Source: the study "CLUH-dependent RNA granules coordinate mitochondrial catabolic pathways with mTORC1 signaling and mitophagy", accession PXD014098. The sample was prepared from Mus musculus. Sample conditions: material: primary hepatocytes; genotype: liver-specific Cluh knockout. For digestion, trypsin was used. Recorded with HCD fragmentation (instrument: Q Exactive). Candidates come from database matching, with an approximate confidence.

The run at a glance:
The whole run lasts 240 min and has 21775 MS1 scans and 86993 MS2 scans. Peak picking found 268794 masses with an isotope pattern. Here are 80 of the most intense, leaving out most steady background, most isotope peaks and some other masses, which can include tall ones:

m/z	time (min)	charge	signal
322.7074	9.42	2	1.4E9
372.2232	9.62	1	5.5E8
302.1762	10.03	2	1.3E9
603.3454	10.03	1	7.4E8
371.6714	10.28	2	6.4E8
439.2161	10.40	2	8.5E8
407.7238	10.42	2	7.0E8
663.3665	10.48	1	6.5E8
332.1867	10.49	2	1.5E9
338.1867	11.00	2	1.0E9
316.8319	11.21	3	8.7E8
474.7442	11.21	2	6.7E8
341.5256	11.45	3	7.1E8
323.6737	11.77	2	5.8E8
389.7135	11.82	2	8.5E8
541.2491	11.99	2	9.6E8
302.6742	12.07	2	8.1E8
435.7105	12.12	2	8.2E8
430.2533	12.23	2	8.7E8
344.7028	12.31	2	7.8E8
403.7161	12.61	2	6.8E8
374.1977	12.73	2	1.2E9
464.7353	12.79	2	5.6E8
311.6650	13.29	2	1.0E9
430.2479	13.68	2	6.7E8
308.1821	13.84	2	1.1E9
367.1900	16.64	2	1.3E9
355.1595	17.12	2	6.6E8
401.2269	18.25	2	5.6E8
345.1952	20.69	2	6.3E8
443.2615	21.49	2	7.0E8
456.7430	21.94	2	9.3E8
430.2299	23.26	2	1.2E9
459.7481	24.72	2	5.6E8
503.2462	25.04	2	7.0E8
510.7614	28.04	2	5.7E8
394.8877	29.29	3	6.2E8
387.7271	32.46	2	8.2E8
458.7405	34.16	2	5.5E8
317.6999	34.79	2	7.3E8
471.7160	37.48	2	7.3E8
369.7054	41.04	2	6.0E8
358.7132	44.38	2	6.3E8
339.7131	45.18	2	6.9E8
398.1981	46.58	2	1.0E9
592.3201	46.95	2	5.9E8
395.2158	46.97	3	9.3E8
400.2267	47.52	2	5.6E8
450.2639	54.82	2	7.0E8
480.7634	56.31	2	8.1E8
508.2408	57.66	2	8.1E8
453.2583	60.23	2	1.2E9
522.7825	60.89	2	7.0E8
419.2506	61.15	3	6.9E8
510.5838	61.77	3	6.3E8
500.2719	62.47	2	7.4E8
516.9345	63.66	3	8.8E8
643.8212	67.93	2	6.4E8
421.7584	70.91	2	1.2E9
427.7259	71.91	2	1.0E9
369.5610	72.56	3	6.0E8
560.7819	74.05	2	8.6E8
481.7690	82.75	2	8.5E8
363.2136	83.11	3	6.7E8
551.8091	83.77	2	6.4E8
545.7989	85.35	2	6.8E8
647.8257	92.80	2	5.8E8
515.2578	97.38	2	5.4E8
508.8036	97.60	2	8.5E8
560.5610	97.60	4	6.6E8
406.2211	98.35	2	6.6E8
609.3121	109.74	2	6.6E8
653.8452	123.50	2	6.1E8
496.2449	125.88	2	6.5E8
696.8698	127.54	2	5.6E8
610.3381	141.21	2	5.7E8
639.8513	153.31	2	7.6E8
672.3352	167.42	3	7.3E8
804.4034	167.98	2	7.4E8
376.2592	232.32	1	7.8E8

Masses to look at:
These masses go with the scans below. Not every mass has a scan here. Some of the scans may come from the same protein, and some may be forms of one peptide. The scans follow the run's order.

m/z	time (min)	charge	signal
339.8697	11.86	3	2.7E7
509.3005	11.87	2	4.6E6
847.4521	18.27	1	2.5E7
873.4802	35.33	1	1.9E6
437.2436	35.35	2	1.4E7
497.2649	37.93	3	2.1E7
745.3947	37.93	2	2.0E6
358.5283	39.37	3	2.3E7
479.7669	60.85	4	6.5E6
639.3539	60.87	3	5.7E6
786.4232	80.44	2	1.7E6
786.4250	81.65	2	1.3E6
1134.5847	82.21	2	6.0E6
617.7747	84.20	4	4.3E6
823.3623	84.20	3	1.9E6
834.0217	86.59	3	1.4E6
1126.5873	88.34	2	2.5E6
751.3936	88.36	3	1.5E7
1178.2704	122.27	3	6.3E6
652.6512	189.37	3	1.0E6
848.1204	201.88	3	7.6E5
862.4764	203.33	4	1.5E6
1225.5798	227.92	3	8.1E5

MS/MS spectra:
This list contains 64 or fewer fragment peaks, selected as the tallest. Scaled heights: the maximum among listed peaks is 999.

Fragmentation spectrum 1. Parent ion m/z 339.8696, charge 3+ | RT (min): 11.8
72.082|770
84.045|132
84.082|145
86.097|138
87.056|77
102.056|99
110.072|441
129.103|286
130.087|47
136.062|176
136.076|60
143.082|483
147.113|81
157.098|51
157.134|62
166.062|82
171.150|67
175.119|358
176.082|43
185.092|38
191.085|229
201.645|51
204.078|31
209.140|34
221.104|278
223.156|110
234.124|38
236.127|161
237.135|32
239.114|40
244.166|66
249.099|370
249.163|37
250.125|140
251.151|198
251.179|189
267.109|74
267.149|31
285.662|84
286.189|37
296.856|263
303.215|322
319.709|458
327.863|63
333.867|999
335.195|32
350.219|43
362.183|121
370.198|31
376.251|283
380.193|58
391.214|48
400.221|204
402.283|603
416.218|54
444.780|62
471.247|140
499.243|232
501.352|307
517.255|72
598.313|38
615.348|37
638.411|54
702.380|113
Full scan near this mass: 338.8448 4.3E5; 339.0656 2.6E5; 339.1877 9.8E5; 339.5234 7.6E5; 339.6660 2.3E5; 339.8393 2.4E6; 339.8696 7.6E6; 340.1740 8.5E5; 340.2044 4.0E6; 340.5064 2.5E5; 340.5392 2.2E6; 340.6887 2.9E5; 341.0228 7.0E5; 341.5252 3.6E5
Marked peaks: 175.119 = y1 | 303.215 = y2 | 402.283 = y3 | 201.645 = y3²⁺ | 501.352 = y4 | 251.179 = y4²⁺ | 638.411 = y5 | 319.709 = y5²⁺ | 376.251 = y6²⁺ | 444.780 = y7²⁺ | 296.856 = y7³⁺ | 267.109 = b2 | 380.193 = b3 | 517.255 = b4 | 286.189 = y2-NH3 | 249.099 = b2-H2O | 362.183 = b3-H2O | 499.243 = b4-H2O | 250.125 = b4-H2O²⁺ | 598.313 = b5-H2O | 102.056 = a1 | 239.114 = a2 | 333.867 = precursor-H2O³⁺ | 209.140 = HV-CO internal | 223.156 = HL-CO internal | 237.135 = HV internal | 251.151 = HL internal | 350.219 = LHV internal | 72.082 = immonium V | 84.045 = immonium E-H2O | 84.082 = immonium K-NH3 | 86.097 = immonium L/I | 110.072 = immonium H
First choice: EHLHVVKR
Match confidence: 99%

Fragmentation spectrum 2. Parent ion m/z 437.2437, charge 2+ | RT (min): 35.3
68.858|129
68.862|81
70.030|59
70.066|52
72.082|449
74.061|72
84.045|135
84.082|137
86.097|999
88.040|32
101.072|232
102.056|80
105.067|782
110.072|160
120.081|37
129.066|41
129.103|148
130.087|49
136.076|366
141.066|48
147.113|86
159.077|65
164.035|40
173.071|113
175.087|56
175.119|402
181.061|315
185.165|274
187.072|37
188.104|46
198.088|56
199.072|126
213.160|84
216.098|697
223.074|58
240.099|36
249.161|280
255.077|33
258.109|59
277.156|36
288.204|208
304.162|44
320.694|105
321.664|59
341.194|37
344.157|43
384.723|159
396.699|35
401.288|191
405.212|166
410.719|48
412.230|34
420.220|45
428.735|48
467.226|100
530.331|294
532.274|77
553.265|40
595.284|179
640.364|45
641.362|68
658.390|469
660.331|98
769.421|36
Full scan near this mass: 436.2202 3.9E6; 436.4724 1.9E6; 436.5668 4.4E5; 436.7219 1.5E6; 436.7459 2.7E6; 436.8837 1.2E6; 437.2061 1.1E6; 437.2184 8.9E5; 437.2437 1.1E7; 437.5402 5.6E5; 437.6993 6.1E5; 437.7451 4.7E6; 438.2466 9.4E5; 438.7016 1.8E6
Marked peaks: 175.119 = y1 | 288.204 = y2 | 401.288 = y3 | 530.331 = y4 | 658.390 = y5 | 216.098 = b2 | 344.157 = b3 | 641.362 = y5-NH3 | 320.694 = y5-H2O²⁺ | 769.421 = y6-NH3 | 384.723 = y6-H2O²⁺ | 198.088 = b2-H2O | 199.072 = b2-NH3 | 188.104 = a2 | 428.735 = precursor-NH3²⁺ | 240.099 = QE-H2O internal | 258.109 = QE internal | 84.045 = immonium E-H2O | 86.097 = immonium L/I | 101.072 = immonium Q | 102.056 = immonium E
First choice: SQQEILR
Match confidence: 99%

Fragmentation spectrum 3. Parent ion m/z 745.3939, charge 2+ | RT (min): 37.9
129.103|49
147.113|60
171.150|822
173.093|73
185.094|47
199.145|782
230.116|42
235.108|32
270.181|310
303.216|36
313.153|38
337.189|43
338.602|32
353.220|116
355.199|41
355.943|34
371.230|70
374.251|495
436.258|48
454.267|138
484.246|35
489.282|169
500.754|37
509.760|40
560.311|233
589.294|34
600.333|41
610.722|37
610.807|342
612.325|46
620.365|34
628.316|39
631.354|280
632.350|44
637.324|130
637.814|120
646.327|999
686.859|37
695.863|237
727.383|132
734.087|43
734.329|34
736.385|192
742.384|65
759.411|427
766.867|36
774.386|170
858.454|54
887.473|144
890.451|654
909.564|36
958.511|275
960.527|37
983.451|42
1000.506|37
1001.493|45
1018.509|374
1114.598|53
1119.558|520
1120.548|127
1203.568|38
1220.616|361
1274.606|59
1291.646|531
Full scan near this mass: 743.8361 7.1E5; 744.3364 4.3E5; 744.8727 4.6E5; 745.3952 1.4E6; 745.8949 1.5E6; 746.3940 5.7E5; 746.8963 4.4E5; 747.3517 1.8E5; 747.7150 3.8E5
Marked peaks: 147.113 = y1 | 303.216 = y2 | 374.251 = y3 | 489.282 = y4 | 560.311 = y5 | 631.354 = y6 | 759.411 = y7 | 890.451 = y8 | 1018.509 = y9 | 509.760 = y9²⁺ | 1119.558 = y10 | 1220.616 = y11 | 610.807 = y11²⁺ | 1291.646 = y12 | 646.327 = y12²⁺ | 695.863 = y13²⁺ | 199.145 = b2 | 270.181 = b3 | 371.230 = b4 | 600.333 = b6 | 129.103 = y1-H2O | 742.384 = y7-NH3 | 1000.506 = y9-H2O | 500.754 = y9-H2O²⁺ | 1203.568 = y11-NH3 | 1274.606 = y12-NH3 | 637.324 = y12-H2O²⁺ | 637.814 = y12-NH3²⁺ | 686.859 = y13-H2O²⁺ | 353.220 = b4-H2O | 454.267 = b5-H2O | 171.150 = a2 | 736.385 = precursor-H2O²⁺ | 173.093 = AT internal | 230.116 = TQ internal
First choice: VVATTQMQAADARK
Match confidence: 99%

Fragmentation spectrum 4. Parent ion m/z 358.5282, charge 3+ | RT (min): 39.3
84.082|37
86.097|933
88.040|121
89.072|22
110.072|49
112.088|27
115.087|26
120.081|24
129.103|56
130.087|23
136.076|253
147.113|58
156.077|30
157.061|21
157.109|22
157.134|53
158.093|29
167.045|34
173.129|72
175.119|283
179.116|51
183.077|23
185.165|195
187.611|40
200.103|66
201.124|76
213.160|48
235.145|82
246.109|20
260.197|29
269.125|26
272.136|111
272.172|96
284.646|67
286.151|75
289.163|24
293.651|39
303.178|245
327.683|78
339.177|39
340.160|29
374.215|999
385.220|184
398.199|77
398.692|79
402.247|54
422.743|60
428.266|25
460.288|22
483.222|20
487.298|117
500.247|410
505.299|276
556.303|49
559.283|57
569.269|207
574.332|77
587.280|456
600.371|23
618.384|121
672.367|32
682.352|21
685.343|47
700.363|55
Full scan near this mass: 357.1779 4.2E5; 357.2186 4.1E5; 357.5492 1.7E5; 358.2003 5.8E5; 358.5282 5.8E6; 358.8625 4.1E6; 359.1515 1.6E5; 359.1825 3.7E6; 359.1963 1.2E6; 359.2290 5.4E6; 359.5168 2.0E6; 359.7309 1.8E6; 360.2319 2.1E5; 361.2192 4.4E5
Marked peaks: 175.119 = y1 | 303.178 = y2 | 374.215 = y3 | 187.611 = y3²⁺ | 487.298 = y4 | 574.332 = y5 | 272.136 = b2 | 385.220 = b3 | 500.247 = b4 | 587.280 = b5 | 700.363 = b6 | 157.109 = y1-H2O | 158.093 = y1-NH3 | 286.151 = y2-NH3 | 483.222 = b4-NH3 | 569.269 = b5-H2O | 682.352 = b6-H2O | 559.283 = a5 | 672.367 = a6 | 173.129 = SL-CO internal | 200.103 = AQ internal | 201.124 = SL internal | 86.097 = immonium L/I | 88.040 = immonium D | 112.088 = immonium R-NH3
First choice: RDIDSLAQR
Match confidence: 99%

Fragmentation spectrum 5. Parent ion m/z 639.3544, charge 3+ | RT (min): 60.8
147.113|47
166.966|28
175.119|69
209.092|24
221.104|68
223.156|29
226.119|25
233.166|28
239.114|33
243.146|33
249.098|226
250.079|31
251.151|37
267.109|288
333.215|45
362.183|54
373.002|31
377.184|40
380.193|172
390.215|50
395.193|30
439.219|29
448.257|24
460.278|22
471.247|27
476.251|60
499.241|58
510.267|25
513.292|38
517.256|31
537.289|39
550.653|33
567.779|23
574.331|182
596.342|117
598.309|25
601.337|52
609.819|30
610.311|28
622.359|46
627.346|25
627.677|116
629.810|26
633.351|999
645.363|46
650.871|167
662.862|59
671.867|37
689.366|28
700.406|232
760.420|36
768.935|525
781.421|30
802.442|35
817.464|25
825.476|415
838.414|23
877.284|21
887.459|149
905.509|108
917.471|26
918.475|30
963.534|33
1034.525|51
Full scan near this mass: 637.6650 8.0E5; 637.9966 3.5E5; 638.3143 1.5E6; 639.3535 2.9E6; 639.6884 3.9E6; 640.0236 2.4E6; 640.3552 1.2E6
Relative to scan 1, the neutral mass is about 898.45 Da heavier. Recurring here: scan 1's b2, b3, b4 and y1. Moved by the same mass, divided by the ion's charge: that scan's y3²⁺ to 650.871 (y11²⁺ here), y4²⁺ to 700.406 (y12²⁺ here), y5²⁺ to 768.935 (y13²⁺ here), y6²⁺ to 825.476 (y14²⁺ here), y7³⁺ to 596.342 (y15³⁺ here).
Marked peaks: 175.119 = y1 | 574.331 = y5 | 802.442 = y7 | 917.471 = y8 | 537.289 = y9²⁺ | 601.337 = y10²⁺ | 650.871 = y11²⁺ | 700.406 = y12²⁺ | 768.935 = y13²⁺ | 825.476 = y14²⁺ | 550.653 = y14³⁺ | 596.342 = y15³⁺ | 267.109 = b2 | 380.193 = b3 | 517.256 = b4 | 671.867 = b11²⁺ | 760.420 = y13-NH3²⁺ | 249.098 = b2-H2O | 362.183 = b3-H2O | 499.241 = b4-H2O | 598.309 = b5-H2O | 662.862 = b11-H2O²⁺ | 239.114 = a2 | 633.351 = precursor-H2O³⁺ | 223.156 = HL-CO internal | 251.151 = HL internal | 918.475 = y8 iso1
First choice: EHLHVVKRDIDSLAQR
Match confidence: 99%

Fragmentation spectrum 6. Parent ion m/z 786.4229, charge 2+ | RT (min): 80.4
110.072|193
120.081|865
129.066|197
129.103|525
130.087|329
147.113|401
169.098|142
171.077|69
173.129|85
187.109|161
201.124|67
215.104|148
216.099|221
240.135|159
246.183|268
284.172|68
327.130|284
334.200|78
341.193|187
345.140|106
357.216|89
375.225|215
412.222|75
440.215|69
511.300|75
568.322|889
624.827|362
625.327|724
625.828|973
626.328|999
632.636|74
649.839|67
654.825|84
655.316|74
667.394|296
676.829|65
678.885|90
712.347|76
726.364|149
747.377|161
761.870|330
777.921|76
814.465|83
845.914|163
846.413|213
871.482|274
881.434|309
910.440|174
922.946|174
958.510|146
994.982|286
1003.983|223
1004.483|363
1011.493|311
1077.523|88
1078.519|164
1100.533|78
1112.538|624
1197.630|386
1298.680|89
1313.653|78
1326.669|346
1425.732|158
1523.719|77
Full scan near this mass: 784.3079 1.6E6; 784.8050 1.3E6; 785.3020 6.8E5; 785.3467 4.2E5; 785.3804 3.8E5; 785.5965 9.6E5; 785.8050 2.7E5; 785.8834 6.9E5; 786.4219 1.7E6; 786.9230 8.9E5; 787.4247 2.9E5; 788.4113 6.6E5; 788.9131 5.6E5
Marked peaks: 147.113 = y1 | 246.183 = y2 | 375.225 = y3 | 678.885 = y11²⁺ | 216.099 = b2 | 345.140 = b3 | 1197.630 = b10 | 1326.669 = b11 | 1425.732 = b12 | 129.103 = y1-H2O | 130.087 = y1-NH3 | 357.216 = y3-H2O | 327.130 = b3-H2O | 654.825 = b11-H2O²⁺ | 1298.680 = a11 | 777.921 = precursor-NH3²⁺
First choice: SQQ(+0.98)EILRQVNEVK
Match confidence: 25%
Other contenders: SQQEILRQVN(+0.98)EVK (20%); other (55%)

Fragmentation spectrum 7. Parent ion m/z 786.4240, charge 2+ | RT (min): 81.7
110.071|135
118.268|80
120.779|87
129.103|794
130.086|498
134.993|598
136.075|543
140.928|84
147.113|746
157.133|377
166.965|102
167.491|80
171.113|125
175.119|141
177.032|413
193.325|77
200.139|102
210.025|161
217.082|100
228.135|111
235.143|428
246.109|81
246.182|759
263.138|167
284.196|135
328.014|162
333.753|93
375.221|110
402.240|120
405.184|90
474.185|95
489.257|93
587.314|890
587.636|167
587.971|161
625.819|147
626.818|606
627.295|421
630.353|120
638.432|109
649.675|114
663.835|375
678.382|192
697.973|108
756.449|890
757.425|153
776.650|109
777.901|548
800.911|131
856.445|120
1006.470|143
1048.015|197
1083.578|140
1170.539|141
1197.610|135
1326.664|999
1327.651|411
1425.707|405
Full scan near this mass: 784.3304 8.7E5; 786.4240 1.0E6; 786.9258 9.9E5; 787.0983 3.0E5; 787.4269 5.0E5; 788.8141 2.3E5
Marked peaks: 147.113 = y1 | 246.182 = y2 | 375.221 = y3 | 489.257 = y4 | 678.382 = y11²⁺ | 217.082 = b2 | 474.185 = b4 | 856.445 = b7 | 1083.578 = b9 | 1197.610 = b10 | 1326.664 = b11 | 663.835 = b11²⁺ | 1425.707 = b12 | 129.103 = y1-H2O | 130.086 = y1-NH3 | 777.901 = precursor-NH3²⁺
First choice: SQ(+0.98)QEILRQVNEVK
Match confidence: 98%

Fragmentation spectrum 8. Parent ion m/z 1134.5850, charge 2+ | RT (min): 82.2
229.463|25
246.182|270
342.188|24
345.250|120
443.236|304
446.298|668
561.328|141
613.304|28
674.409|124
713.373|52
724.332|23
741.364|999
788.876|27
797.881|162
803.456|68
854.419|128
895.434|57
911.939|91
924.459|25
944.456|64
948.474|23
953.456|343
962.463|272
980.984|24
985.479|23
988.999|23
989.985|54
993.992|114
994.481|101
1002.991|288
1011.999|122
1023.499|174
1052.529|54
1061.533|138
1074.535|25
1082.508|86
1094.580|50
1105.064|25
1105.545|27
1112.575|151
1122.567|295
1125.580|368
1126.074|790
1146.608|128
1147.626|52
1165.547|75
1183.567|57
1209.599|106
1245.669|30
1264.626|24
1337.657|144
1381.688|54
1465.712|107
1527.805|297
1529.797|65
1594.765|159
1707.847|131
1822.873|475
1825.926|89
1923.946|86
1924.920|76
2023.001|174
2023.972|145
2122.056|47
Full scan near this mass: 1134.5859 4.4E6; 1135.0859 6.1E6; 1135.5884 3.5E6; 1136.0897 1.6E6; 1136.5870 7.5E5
Marked peaks: 246.182 = y2 | 345.250 = y3 | 446.298 = y4 | 561.328 = y5 | 674.409 = y6 | 803.456 = y7 | 1146.608 = y10 | 1245.669 = y11 | 1527.805 = y14 | 1825.926 = y17 | 342.188 = b4 | 443.236 = b5 | 613.304 = b7 | 741.364 = b8 | 895.434 = b10 | 1023.499 = b11 | 1122.567 = b12 | 1209.599 = b13 | 1337.657 = b14 | 1465.712 = b15 | 1594.765 = b16 | 797.881 = b16²⁺ | 1707.847 = b17 | 854.419 = b17²⁺ | 1822.873 = b18 | 911.939 = b18²⁺ | 962.463 = b19²⁺ | 2023.001 = b20 | 1011.999 = b20²⁺ | 2122.056 = b21 | 1061.533 = b21²⁺ | 724.332 = b8-NH3 | 1105.545 = b12-NH3 | 788.876 = b16-H2O²⁺ | 953.456 = b19-H2O²⁺ | 1002.991 = b20-H2O²⁺ | 1052.529 = b21-H2O²⁺ | 713.373 = a8 | 1125.580 = precursor-H2O²⁺ | 1126.074 = precursor-NH3²⁺
First choice: RGAGTP(+15.99)GQPGQVSQQELDTVVK
Match confidence: 75%
Other contenders: other (25%)

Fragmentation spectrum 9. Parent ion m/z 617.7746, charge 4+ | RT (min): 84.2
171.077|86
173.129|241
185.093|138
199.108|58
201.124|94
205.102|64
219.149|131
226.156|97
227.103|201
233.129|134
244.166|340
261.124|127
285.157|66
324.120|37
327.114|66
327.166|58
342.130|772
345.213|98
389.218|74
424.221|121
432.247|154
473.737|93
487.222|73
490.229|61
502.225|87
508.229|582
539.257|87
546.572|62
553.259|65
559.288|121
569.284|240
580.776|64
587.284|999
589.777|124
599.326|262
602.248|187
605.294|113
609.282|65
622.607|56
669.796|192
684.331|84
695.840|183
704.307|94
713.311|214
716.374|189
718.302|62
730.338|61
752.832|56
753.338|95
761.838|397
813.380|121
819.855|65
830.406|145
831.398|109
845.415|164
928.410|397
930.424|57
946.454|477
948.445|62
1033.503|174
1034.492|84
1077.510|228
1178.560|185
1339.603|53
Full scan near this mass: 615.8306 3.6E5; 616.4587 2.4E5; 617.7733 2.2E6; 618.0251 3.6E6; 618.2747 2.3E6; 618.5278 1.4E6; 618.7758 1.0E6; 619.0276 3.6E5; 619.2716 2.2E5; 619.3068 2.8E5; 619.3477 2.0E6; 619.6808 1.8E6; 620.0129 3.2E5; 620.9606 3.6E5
Marked peaks: 244.166 = y2 | 345.213 = y3 | 432.247 = y4 | 285.157 = y5²⁺ | 716.374 = y6 | 845.415 = y7 | 473.737 = y8²⁺ | 1077.510 = y9 | 539.257 = y9²⁺ | 1178.560 = y10 | 589.777 = y10²⁺ | 669.796 = y11²⁺ | 713.311 = y12²⁺ | 761.838 = y13²⁺ | 508.229 = y13³⁺ | 546.572 = y14³⁺ | 605.294 = b5 | 831.398 = b7 | 226.156 = y2-H2O | 580.776 = y10-H2O²⁺ | 704.307 = y12-H2O²⁺ | 752.832 = y13-H2O²⁺ | 327.166 = b3-H2O | 424.221 = b4-H2O | 587.284 = b5-H2O | 684.331 = b6-H2O | 813.380 = b7-H2O | 928.410 = b8-H2O | 185.093 = PS internal | 199.108 = TP internal | 227.103 = PE internal | 233.129 = PY-CO internal | 261.124 = PY internal | 324.120 = PED-H2O internal | 342.130 = PED internal | 389.218 = KPY internal | 487.222 = PYPE internal | 602.248 = PYPED internal | 753.338 = y13-H2O²⁺ iso1
First choice: ESKPYPEDPSC(+57.02)TMTEFHSTPK
Match confidence: 99%

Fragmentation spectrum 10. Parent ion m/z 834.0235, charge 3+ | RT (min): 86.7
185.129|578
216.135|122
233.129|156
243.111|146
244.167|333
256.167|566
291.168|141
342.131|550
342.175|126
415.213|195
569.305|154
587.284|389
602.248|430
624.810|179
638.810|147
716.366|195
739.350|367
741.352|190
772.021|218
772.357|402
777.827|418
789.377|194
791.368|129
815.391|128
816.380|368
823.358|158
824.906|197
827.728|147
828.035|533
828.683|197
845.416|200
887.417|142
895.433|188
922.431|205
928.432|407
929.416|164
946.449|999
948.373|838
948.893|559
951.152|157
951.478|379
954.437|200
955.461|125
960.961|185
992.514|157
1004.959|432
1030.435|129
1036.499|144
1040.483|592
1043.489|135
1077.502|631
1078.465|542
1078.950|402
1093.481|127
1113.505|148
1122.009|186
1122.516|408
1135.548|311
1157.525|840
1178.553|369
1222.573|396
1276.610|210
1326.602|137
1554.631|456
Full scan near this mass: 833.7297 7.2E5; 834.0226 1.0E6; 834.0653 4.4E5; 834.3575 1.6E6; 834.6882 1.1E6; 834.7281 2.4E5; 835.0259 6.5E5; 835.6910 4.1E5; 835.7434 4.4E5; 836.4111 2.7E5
Marked peaks: 244.167 = y2 | 569.305 = y5 | 716.366 = y6 | 845.416 = y7 | 946.449 = y8 | 1093.481 = y9 | 777.827 = y13²⁺ | 1078.465 = y18²⁺ | 1554.631 = b13 | 415.213 = y4-NH3 | 587.284 = b5-H2O | 828.035 = precursor-H2O³⁺ | 342.131 = PED internal | 602.248 = PYPED internal
First choice: ESKPYPEDP(+15.99)SC(+57.02)TM(+15.99)TEFHSTPK
Match confidence: 25%
Other contenders: ESKPYP(+15.99)EDP(+15.99)SC(+57.02)TMTEFHSTPK (10%); other (65%)

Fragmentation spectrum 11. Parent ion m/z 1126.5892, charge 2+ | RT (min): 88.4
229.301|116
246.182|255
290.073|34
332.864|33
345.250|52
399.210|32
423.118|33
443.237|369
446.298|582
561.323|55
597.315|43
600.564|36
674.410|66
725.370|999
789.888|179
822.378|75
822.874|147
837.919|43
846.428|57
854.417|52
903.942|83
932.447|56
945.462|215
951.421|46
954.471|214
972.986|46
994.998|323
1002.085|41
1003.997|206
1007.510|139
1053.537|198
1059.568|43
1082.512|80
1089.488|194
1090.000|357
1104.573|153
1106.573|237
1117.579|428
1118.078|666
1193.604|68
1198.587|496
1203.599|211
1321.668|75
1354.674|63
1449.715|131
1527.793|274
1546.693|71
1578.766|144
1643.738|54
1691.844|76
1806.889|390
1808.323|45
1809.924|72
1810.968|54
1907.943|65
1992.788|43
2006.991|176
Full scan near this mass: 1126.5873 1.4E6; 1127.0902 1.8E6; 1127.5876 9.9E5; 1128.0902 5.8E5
Marked peaks: 246.182 = y2 | 345.250 = y3 | 446.298 = y4 | 561.323 = y5 | 674.410 = y6 | 1059.568 = y9 | 1527.793 = y14 | 1809.924 = y17 | 443.237 = b5 | 597.315 = b7 | 725.370 = b8 | 1007.510 = b11 | 1106.573 = b12 | 1193.604 = b13 | 1321.668 = b14 | 1449.715 = b15 | 1578.766 = b16 | 789.888 = b16²⁺ | 1691.844 = b17 | 846.428 = b17²⁺ | 1806.889 = b18 | 903.942 = b18²⁺ | 1907.943 = b19 | 954.471 = b19²⁺ | 2006.991 = b20 | 1003.997 = b20²⁺ | 1053.537 = b21²⁺ | 837.919 = b17-NH3²⁺ | 945.462 = b19-H2O²⁺ | 994.998 = b20-H2O²⁺ | 1117.579 = precursor-H2O²⁺ | 1118.078 = precursor-NH3²⁺
First choice: RGAGTPGQPGQVSQQELDTVVK
Match confidence: 99%

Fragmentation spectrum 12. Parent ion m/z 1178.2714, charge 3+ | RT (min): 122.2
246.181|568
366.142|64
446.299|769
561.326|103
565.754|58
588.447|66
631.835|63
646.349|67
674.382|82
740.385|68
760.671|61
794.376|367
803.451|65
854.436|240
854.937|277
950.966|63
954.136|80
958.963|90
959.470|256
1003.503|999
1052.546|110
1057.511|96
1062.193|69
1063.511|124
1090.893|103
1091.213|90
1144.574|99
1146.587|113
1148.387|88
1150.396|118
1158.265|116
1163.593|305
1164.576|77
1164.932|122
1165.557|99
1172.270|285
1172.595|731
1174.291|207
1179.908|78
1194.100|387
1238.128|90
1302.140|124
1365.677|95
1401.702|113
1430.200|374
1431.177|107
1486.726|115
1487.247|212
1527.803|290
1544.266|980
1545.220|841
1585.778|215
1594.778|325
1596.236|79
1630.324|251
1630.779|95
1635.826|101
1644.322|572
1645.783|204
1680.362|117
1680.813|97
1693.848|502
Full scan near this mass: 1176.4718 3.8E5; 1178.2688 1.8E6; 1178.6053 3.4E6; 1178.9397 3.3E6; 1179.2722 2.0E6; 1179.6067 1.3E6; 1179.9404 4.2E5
Marked peaks: 246.181 = y2 | 446.299 = y4 | 561.326 = y5 | 803.451 = y7 | 1527.803 = y14 | 1635.826 = y31²⁺ | 1090.893 = y31³⁺ | 854.436 = b16²⁺ | 1003.503 = b19²⁺ | 1144.574 = b22²⁺ | 1194.100 = b23²⁺ | 1365.677 = b26²⁺ | 1430.200 = b27²⁺ | 1486.726 = b28²⁺ | 1544.266 = b29²⁺ | 1594.778 = b30²⁺ | 1644.322 = b31²⁺ | 1693.848 = b32²⁺ | 1585.778 = b30-H2O²⁺ | 1172.270 = precursor-H2O³⁺ | 1172.595 = precursor-NH3³⁺ | 854.937 = b16²⁺ iso1
First choice: YVSSLTEEISRRGAGTP(+15.99)GQPGQVSQQELDTVVK
Match confidence: 40%
Other contenders: other (60%)

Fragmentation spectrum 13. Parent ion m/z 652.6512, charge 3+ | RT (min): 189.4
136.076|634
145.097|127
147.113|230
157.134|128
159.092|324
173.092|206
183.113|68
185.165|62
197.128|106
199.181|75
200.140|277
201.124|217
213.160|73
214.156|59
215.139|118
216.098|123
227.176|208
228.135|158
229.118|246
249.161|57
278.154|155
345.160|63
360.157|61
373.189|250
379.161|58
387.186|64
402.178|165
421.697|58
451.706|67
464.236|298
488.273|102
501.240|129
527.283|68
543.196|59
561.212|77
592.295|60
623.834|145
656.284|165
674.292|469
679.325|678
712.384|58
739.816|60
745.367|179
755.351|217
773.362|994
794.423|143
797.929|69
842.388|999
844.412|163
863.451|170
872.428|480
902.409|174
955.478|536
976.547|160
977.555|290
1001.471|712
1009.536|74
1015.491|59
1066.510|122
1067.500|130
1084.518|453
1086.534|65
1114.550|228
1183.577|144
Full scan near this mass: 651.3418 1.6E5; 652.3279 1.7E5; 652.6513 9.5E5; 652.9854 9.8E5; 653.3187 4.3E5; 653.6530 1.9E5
Marked peaks: 147.113 = y1 | 278.154 = y2 | 464.236 = y3 | 592.295 = y4 | 679.325 = y5 | 842.388 = y6 | 421.697 = y6²⁺ | 955.478 = y7 | 1084.518 = y8 | 1183.577 = y9 | 561.212 = b4 | 674.292 = b5 | 773.362 = b6 | 387.186 = b6²⁺ | 872.428 = b7 | 1001.471 = b8 | 501.240 = b8²⁺ | 1114.550 = b9 | 1066.510 = y8-H2O | 1067.500 = y8-NH3 | 543.196 = b4-H2O | 656.284 = b5-H2O | 755.351 = b6-H2O | 745.367 = a6 | 185.165 = LV-CO internal | 201.124 = DL-CO internal | 213.160 = LV internal | 216.098 = SQ internal | 229.118 = DL internal | 379.161 = YSQ internal | 402.178 = SQW internal | 136.076 = immonium Y | 159.092 = immonium W
First choice: EC(+57.02)RDLVVELYSQWMK
Match confidence: 99%

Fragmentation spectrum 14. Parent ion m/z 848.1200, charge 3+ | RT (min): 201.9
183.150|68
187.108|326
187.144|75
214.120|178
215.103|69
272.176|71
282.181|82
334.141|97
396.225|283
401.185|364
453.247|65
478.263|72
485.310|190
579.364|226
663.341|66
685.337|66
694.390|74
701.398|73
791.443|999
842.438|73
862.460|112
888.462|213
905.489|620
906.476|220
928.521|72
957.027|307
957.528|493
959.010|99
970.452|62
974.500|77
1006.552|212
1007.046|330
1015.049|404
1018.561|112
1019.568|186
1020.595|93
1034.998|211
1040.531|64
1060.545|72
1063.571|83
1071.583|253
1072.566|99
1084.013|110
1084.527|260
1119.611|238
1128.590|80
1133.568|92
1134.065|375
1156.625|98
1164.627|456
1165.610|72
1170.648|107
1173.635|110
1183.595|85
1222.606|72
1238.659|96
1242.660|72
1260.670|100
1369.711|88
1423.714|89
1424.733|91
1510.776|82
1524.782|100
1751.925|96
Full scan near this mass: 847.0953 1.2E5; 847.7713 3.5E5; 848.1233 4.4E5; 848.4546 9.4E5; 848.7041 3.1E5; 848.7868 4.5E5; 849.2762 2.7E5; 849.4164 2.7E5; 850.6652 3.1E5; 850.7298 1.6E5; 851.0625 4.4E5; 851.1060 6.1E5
Marked peaks: 579.364 = y4 | 694.390 = y5 | 791.443 = y6 | 396.225 = y6²⁺ | 905.489 = y7 | 453.247 = y7²⁺ | 1018.561 = y8 | 1119.611 = y9 | 1369.711 = y11 | 1015.049 = y16²⁺ | 1071.583 = y17²⁺ | 1164.627 = y18²⁺ | 215.103 = b2 | 401.185 = b3 | 1060.545 = b8 | 1173.635 = b9 | 1260.670 = b10 | 1423.714 = b11 | 1524.782 = b12 | 1751.925 = b14 | 888.462 = y7-NH3 | 1006.552 = y16-NH3²⁺ | 1156.625 = b9-NH3 | 1242.660 = b10-H2O | 187.108 = a2 | 842.438 = precursor-NH3³⁺ | 1007.046 = y16-NH3²⁺ iso1
First choice: DVWILNRYLSYTLNPDYIRK
Match confidence: 99%

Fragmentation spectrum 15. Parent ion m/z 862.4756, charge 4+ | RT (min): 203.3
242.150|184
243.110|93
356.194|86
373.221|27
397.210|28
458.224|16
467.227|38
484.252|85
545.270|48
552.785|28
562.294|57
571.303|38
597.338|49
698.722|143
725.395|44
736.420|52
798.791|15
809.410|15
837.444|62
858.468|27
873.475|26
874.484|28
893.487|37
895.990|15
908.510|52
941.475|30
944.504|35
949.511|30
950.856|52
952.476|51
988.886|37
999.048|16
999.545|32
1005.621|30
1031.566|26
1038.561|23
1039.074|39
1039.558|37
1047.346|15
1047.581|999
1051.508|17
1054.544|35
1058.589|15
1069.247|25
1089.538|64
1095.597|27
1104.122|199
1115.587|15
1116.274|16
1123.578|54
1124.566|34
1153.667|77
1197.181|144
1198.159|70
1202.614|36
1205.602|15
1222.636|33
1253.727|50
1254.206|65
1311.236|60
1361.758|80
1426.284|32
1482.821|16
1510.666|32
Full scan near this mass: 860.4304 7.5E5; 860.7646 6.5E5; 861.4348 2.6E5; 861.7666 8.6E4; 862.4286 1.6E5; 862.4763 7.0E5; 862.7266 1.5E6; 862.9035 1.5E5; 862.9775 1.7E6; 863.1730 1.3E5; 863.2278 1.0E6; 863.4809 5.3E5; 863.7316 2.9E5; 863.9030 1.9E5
Marked peaks: 837.444 = y8 | 952.476 = y9 | 1089.538 = y10 | 545.270 = y10²⁺ | 1202.614 = y11 | 949.511 = y17²⁺ | 999.048 = y18²⁺ | 1047.581 = y19²⁺ | 698.722 = y19³⁺ | 1104.122 = y20²⁺ | 736.420 = y20³⁺ | 1153.667 = y21²⁺ | 1197.181 = y22²⁺ | 1253.727 = y23²⁺ | 1311.236 = y24²⁺ | 874.484 = y24³⁺ | 1361.758 = y25²⁺ | 950.856 = y26³⁺ | 1069.247 = y29³⁺ | 242.150 = b2 | 356.194 = b3 | 484.252 = b4 | 597.338 = b5 | 725.395 = b6 | 941.475 = b8 | 1054.544 = b9 | 1038.561 = y19-H2O²⁺ | 1039.074 = y19-NH3²⁺ | 1095.597 = y20-NH3²⁺ | 467.227 = b4-NH3 | 809.410 = b7-NH3 | 1123.578 = b10-H2O | 1124.566 = b10-NH3 | 1222.636 = b11-H2O | 243.110 = QN internal | 458.224 = LQTD internal | 999.545 = y18²⁺ iso1
First choice: LQNQLQTDLSVIPVINRAQIIHDSFNLASAK
Match confidence: 99%

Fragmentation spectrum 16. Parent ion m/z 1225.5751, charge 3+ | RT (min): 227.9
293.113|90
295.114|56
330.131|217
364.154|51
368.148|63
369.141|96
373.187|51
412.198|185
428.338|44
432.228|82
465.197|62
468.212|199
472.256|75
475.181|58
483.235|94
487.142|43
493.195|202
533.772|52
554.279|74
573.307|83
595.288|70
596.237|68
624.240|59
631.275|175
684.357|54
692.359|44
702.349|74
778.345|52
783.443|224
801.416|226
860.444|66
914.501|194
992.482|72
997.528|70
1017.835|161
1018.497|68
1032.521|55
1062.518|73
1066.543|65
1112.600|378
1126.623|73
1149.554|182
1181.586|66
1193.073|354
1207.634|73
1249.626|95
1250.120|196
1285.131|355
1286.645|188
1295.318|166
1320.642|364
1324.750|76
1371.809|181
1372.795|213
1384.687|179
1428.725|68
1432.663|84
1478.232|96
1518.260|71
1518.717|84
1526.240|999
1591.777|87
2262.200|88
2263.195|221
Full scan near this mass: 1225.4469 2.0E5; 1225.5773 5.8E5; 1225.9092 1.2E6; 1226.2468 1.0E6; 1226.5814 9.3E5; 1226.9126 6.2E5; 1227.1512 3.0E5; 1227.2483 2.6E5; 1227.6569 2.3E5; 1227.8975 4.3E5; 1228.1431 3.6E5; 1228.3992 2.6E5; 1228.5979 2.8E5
Marked peaks: 432.228 = y4 | 595.288 = y5 | 412.198 = y7²⁺ | 1066.543 = y9 | 533.772 = y9²⁺ | 992.482 = y16²⁺ | 1149.554 = y19²⁺ | 1193.073 = y20²⁺ | 1249.626 = y21²⁺ | 1285.131 = y22²⁺ | 1320.642 = y23²⁺ | 1384.687 = y24²⁺ | 1526.240 = y26²⁺ | 1591.777 = y27²⁺ | 330.131 = b3 | 493.195 = b4 | 624.240 = b5 | 475.181 = b4-H2O | 465.197 = a4 | 596.237 = a5 | 293.113 = EY internal | 295.114 = YM internal | 364.154 = AEY internal | 373.187 = RSE internal | 472.256 = RSEV internal | 483.235 = PWQA internal | 1250.120 = y21²⁺ iso1
First choice: EAEYMPWQAALSSLNYFTLMFDRSEVYGPMK
Match confidence: 90%

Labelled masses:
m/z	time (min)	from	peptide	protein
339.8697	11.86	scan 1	EHLHVVKR	Lman1
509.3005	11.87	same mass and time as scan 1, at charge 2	EHLHVVKR	Lman1
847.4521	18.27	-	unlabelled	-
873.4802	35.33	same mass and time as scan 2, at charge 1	SQQEILR	Lman1
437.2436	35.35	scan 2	SQQEILR	Lman1
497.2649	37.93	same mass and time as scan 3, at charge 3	VVATTQMQAADARK	Anpep
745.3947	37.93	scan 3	VVATTQMQAADARK	Anpep
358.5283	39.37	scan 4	RDIDSLAQR	Lman1
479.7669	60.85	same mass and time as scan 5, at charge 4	EHLHVVKRDIDSLAQR	Lman1
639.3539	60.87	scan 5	EHLHVVKRDIDSLAQR	Lman1
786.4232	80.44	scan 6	SQQ(+0.98)EILRQVNEVK (only a guess)	Lman1, if the peptide is right
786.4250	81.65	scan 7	SQ(+0.98)QEILRQVNEVK	Lman1
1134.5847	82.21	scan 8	RGAGTP(+15.99)GQPGQVSQQELDTVVK (uncertain)	Lman1, if the peptide is right
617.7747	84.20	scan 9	ESKPYPEDPSC(+57.02)TMTEFHSTPK	Anpep
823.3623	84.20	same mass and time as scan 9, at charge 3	ESKPYPEDPSC(+57.02)TMTEFHSTPK	Anpep
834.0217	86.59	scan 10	ESKPYPEDP(+15.99)SC(+57.02)TM(+15.99)TEFHSTPK (only a guess)	Anpep, if the peptide is right
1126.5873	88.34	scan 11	RGAGTPGQPGQVSQQELDTVVK	Lman1
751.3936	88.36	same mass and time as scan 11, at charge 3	RGAGTPGQPGQVSQQELDTVVK	Lman1
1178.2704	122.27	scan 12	YVSSLTEEISRRGAGTP(+15.99)GQPGQVSQQELDTVVK (only a guess)	Lman1, if the peptide is right
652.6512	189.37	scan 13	EC(+57.02)RDLVVELYSQWMK	Anpep
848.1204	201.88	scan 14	DVWILNRYLSYTLNPDYIRK	Anpep
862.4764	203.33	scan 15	LQNQLQTDLSVIPVINRAQIIHDSFNLASAK	Anpep
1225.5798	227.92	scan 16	EAEYMPWQAALSSLNYFTLMFDRSEVYGPMK	Anpep

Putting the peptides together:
- Scans 1, 2, 4, 5, 7 and 11: 6 peptides of Protein ERGIC-53 (Lman1, Q9D0F3). These scans cover residues 381-415 and 448-463 of its 517 residues. Scans 6, 8 and 12 may belong here too.
- Scans 3, 9, 13, 14, 15 and 16: 6 peptides of Aminopeptidase N (Anpep, P97449). These scans cover residues 206-219, 253-273, 641-671, 688-718, 766-780 and 836-855 of its 966 residues. Scan 10 may belong here too.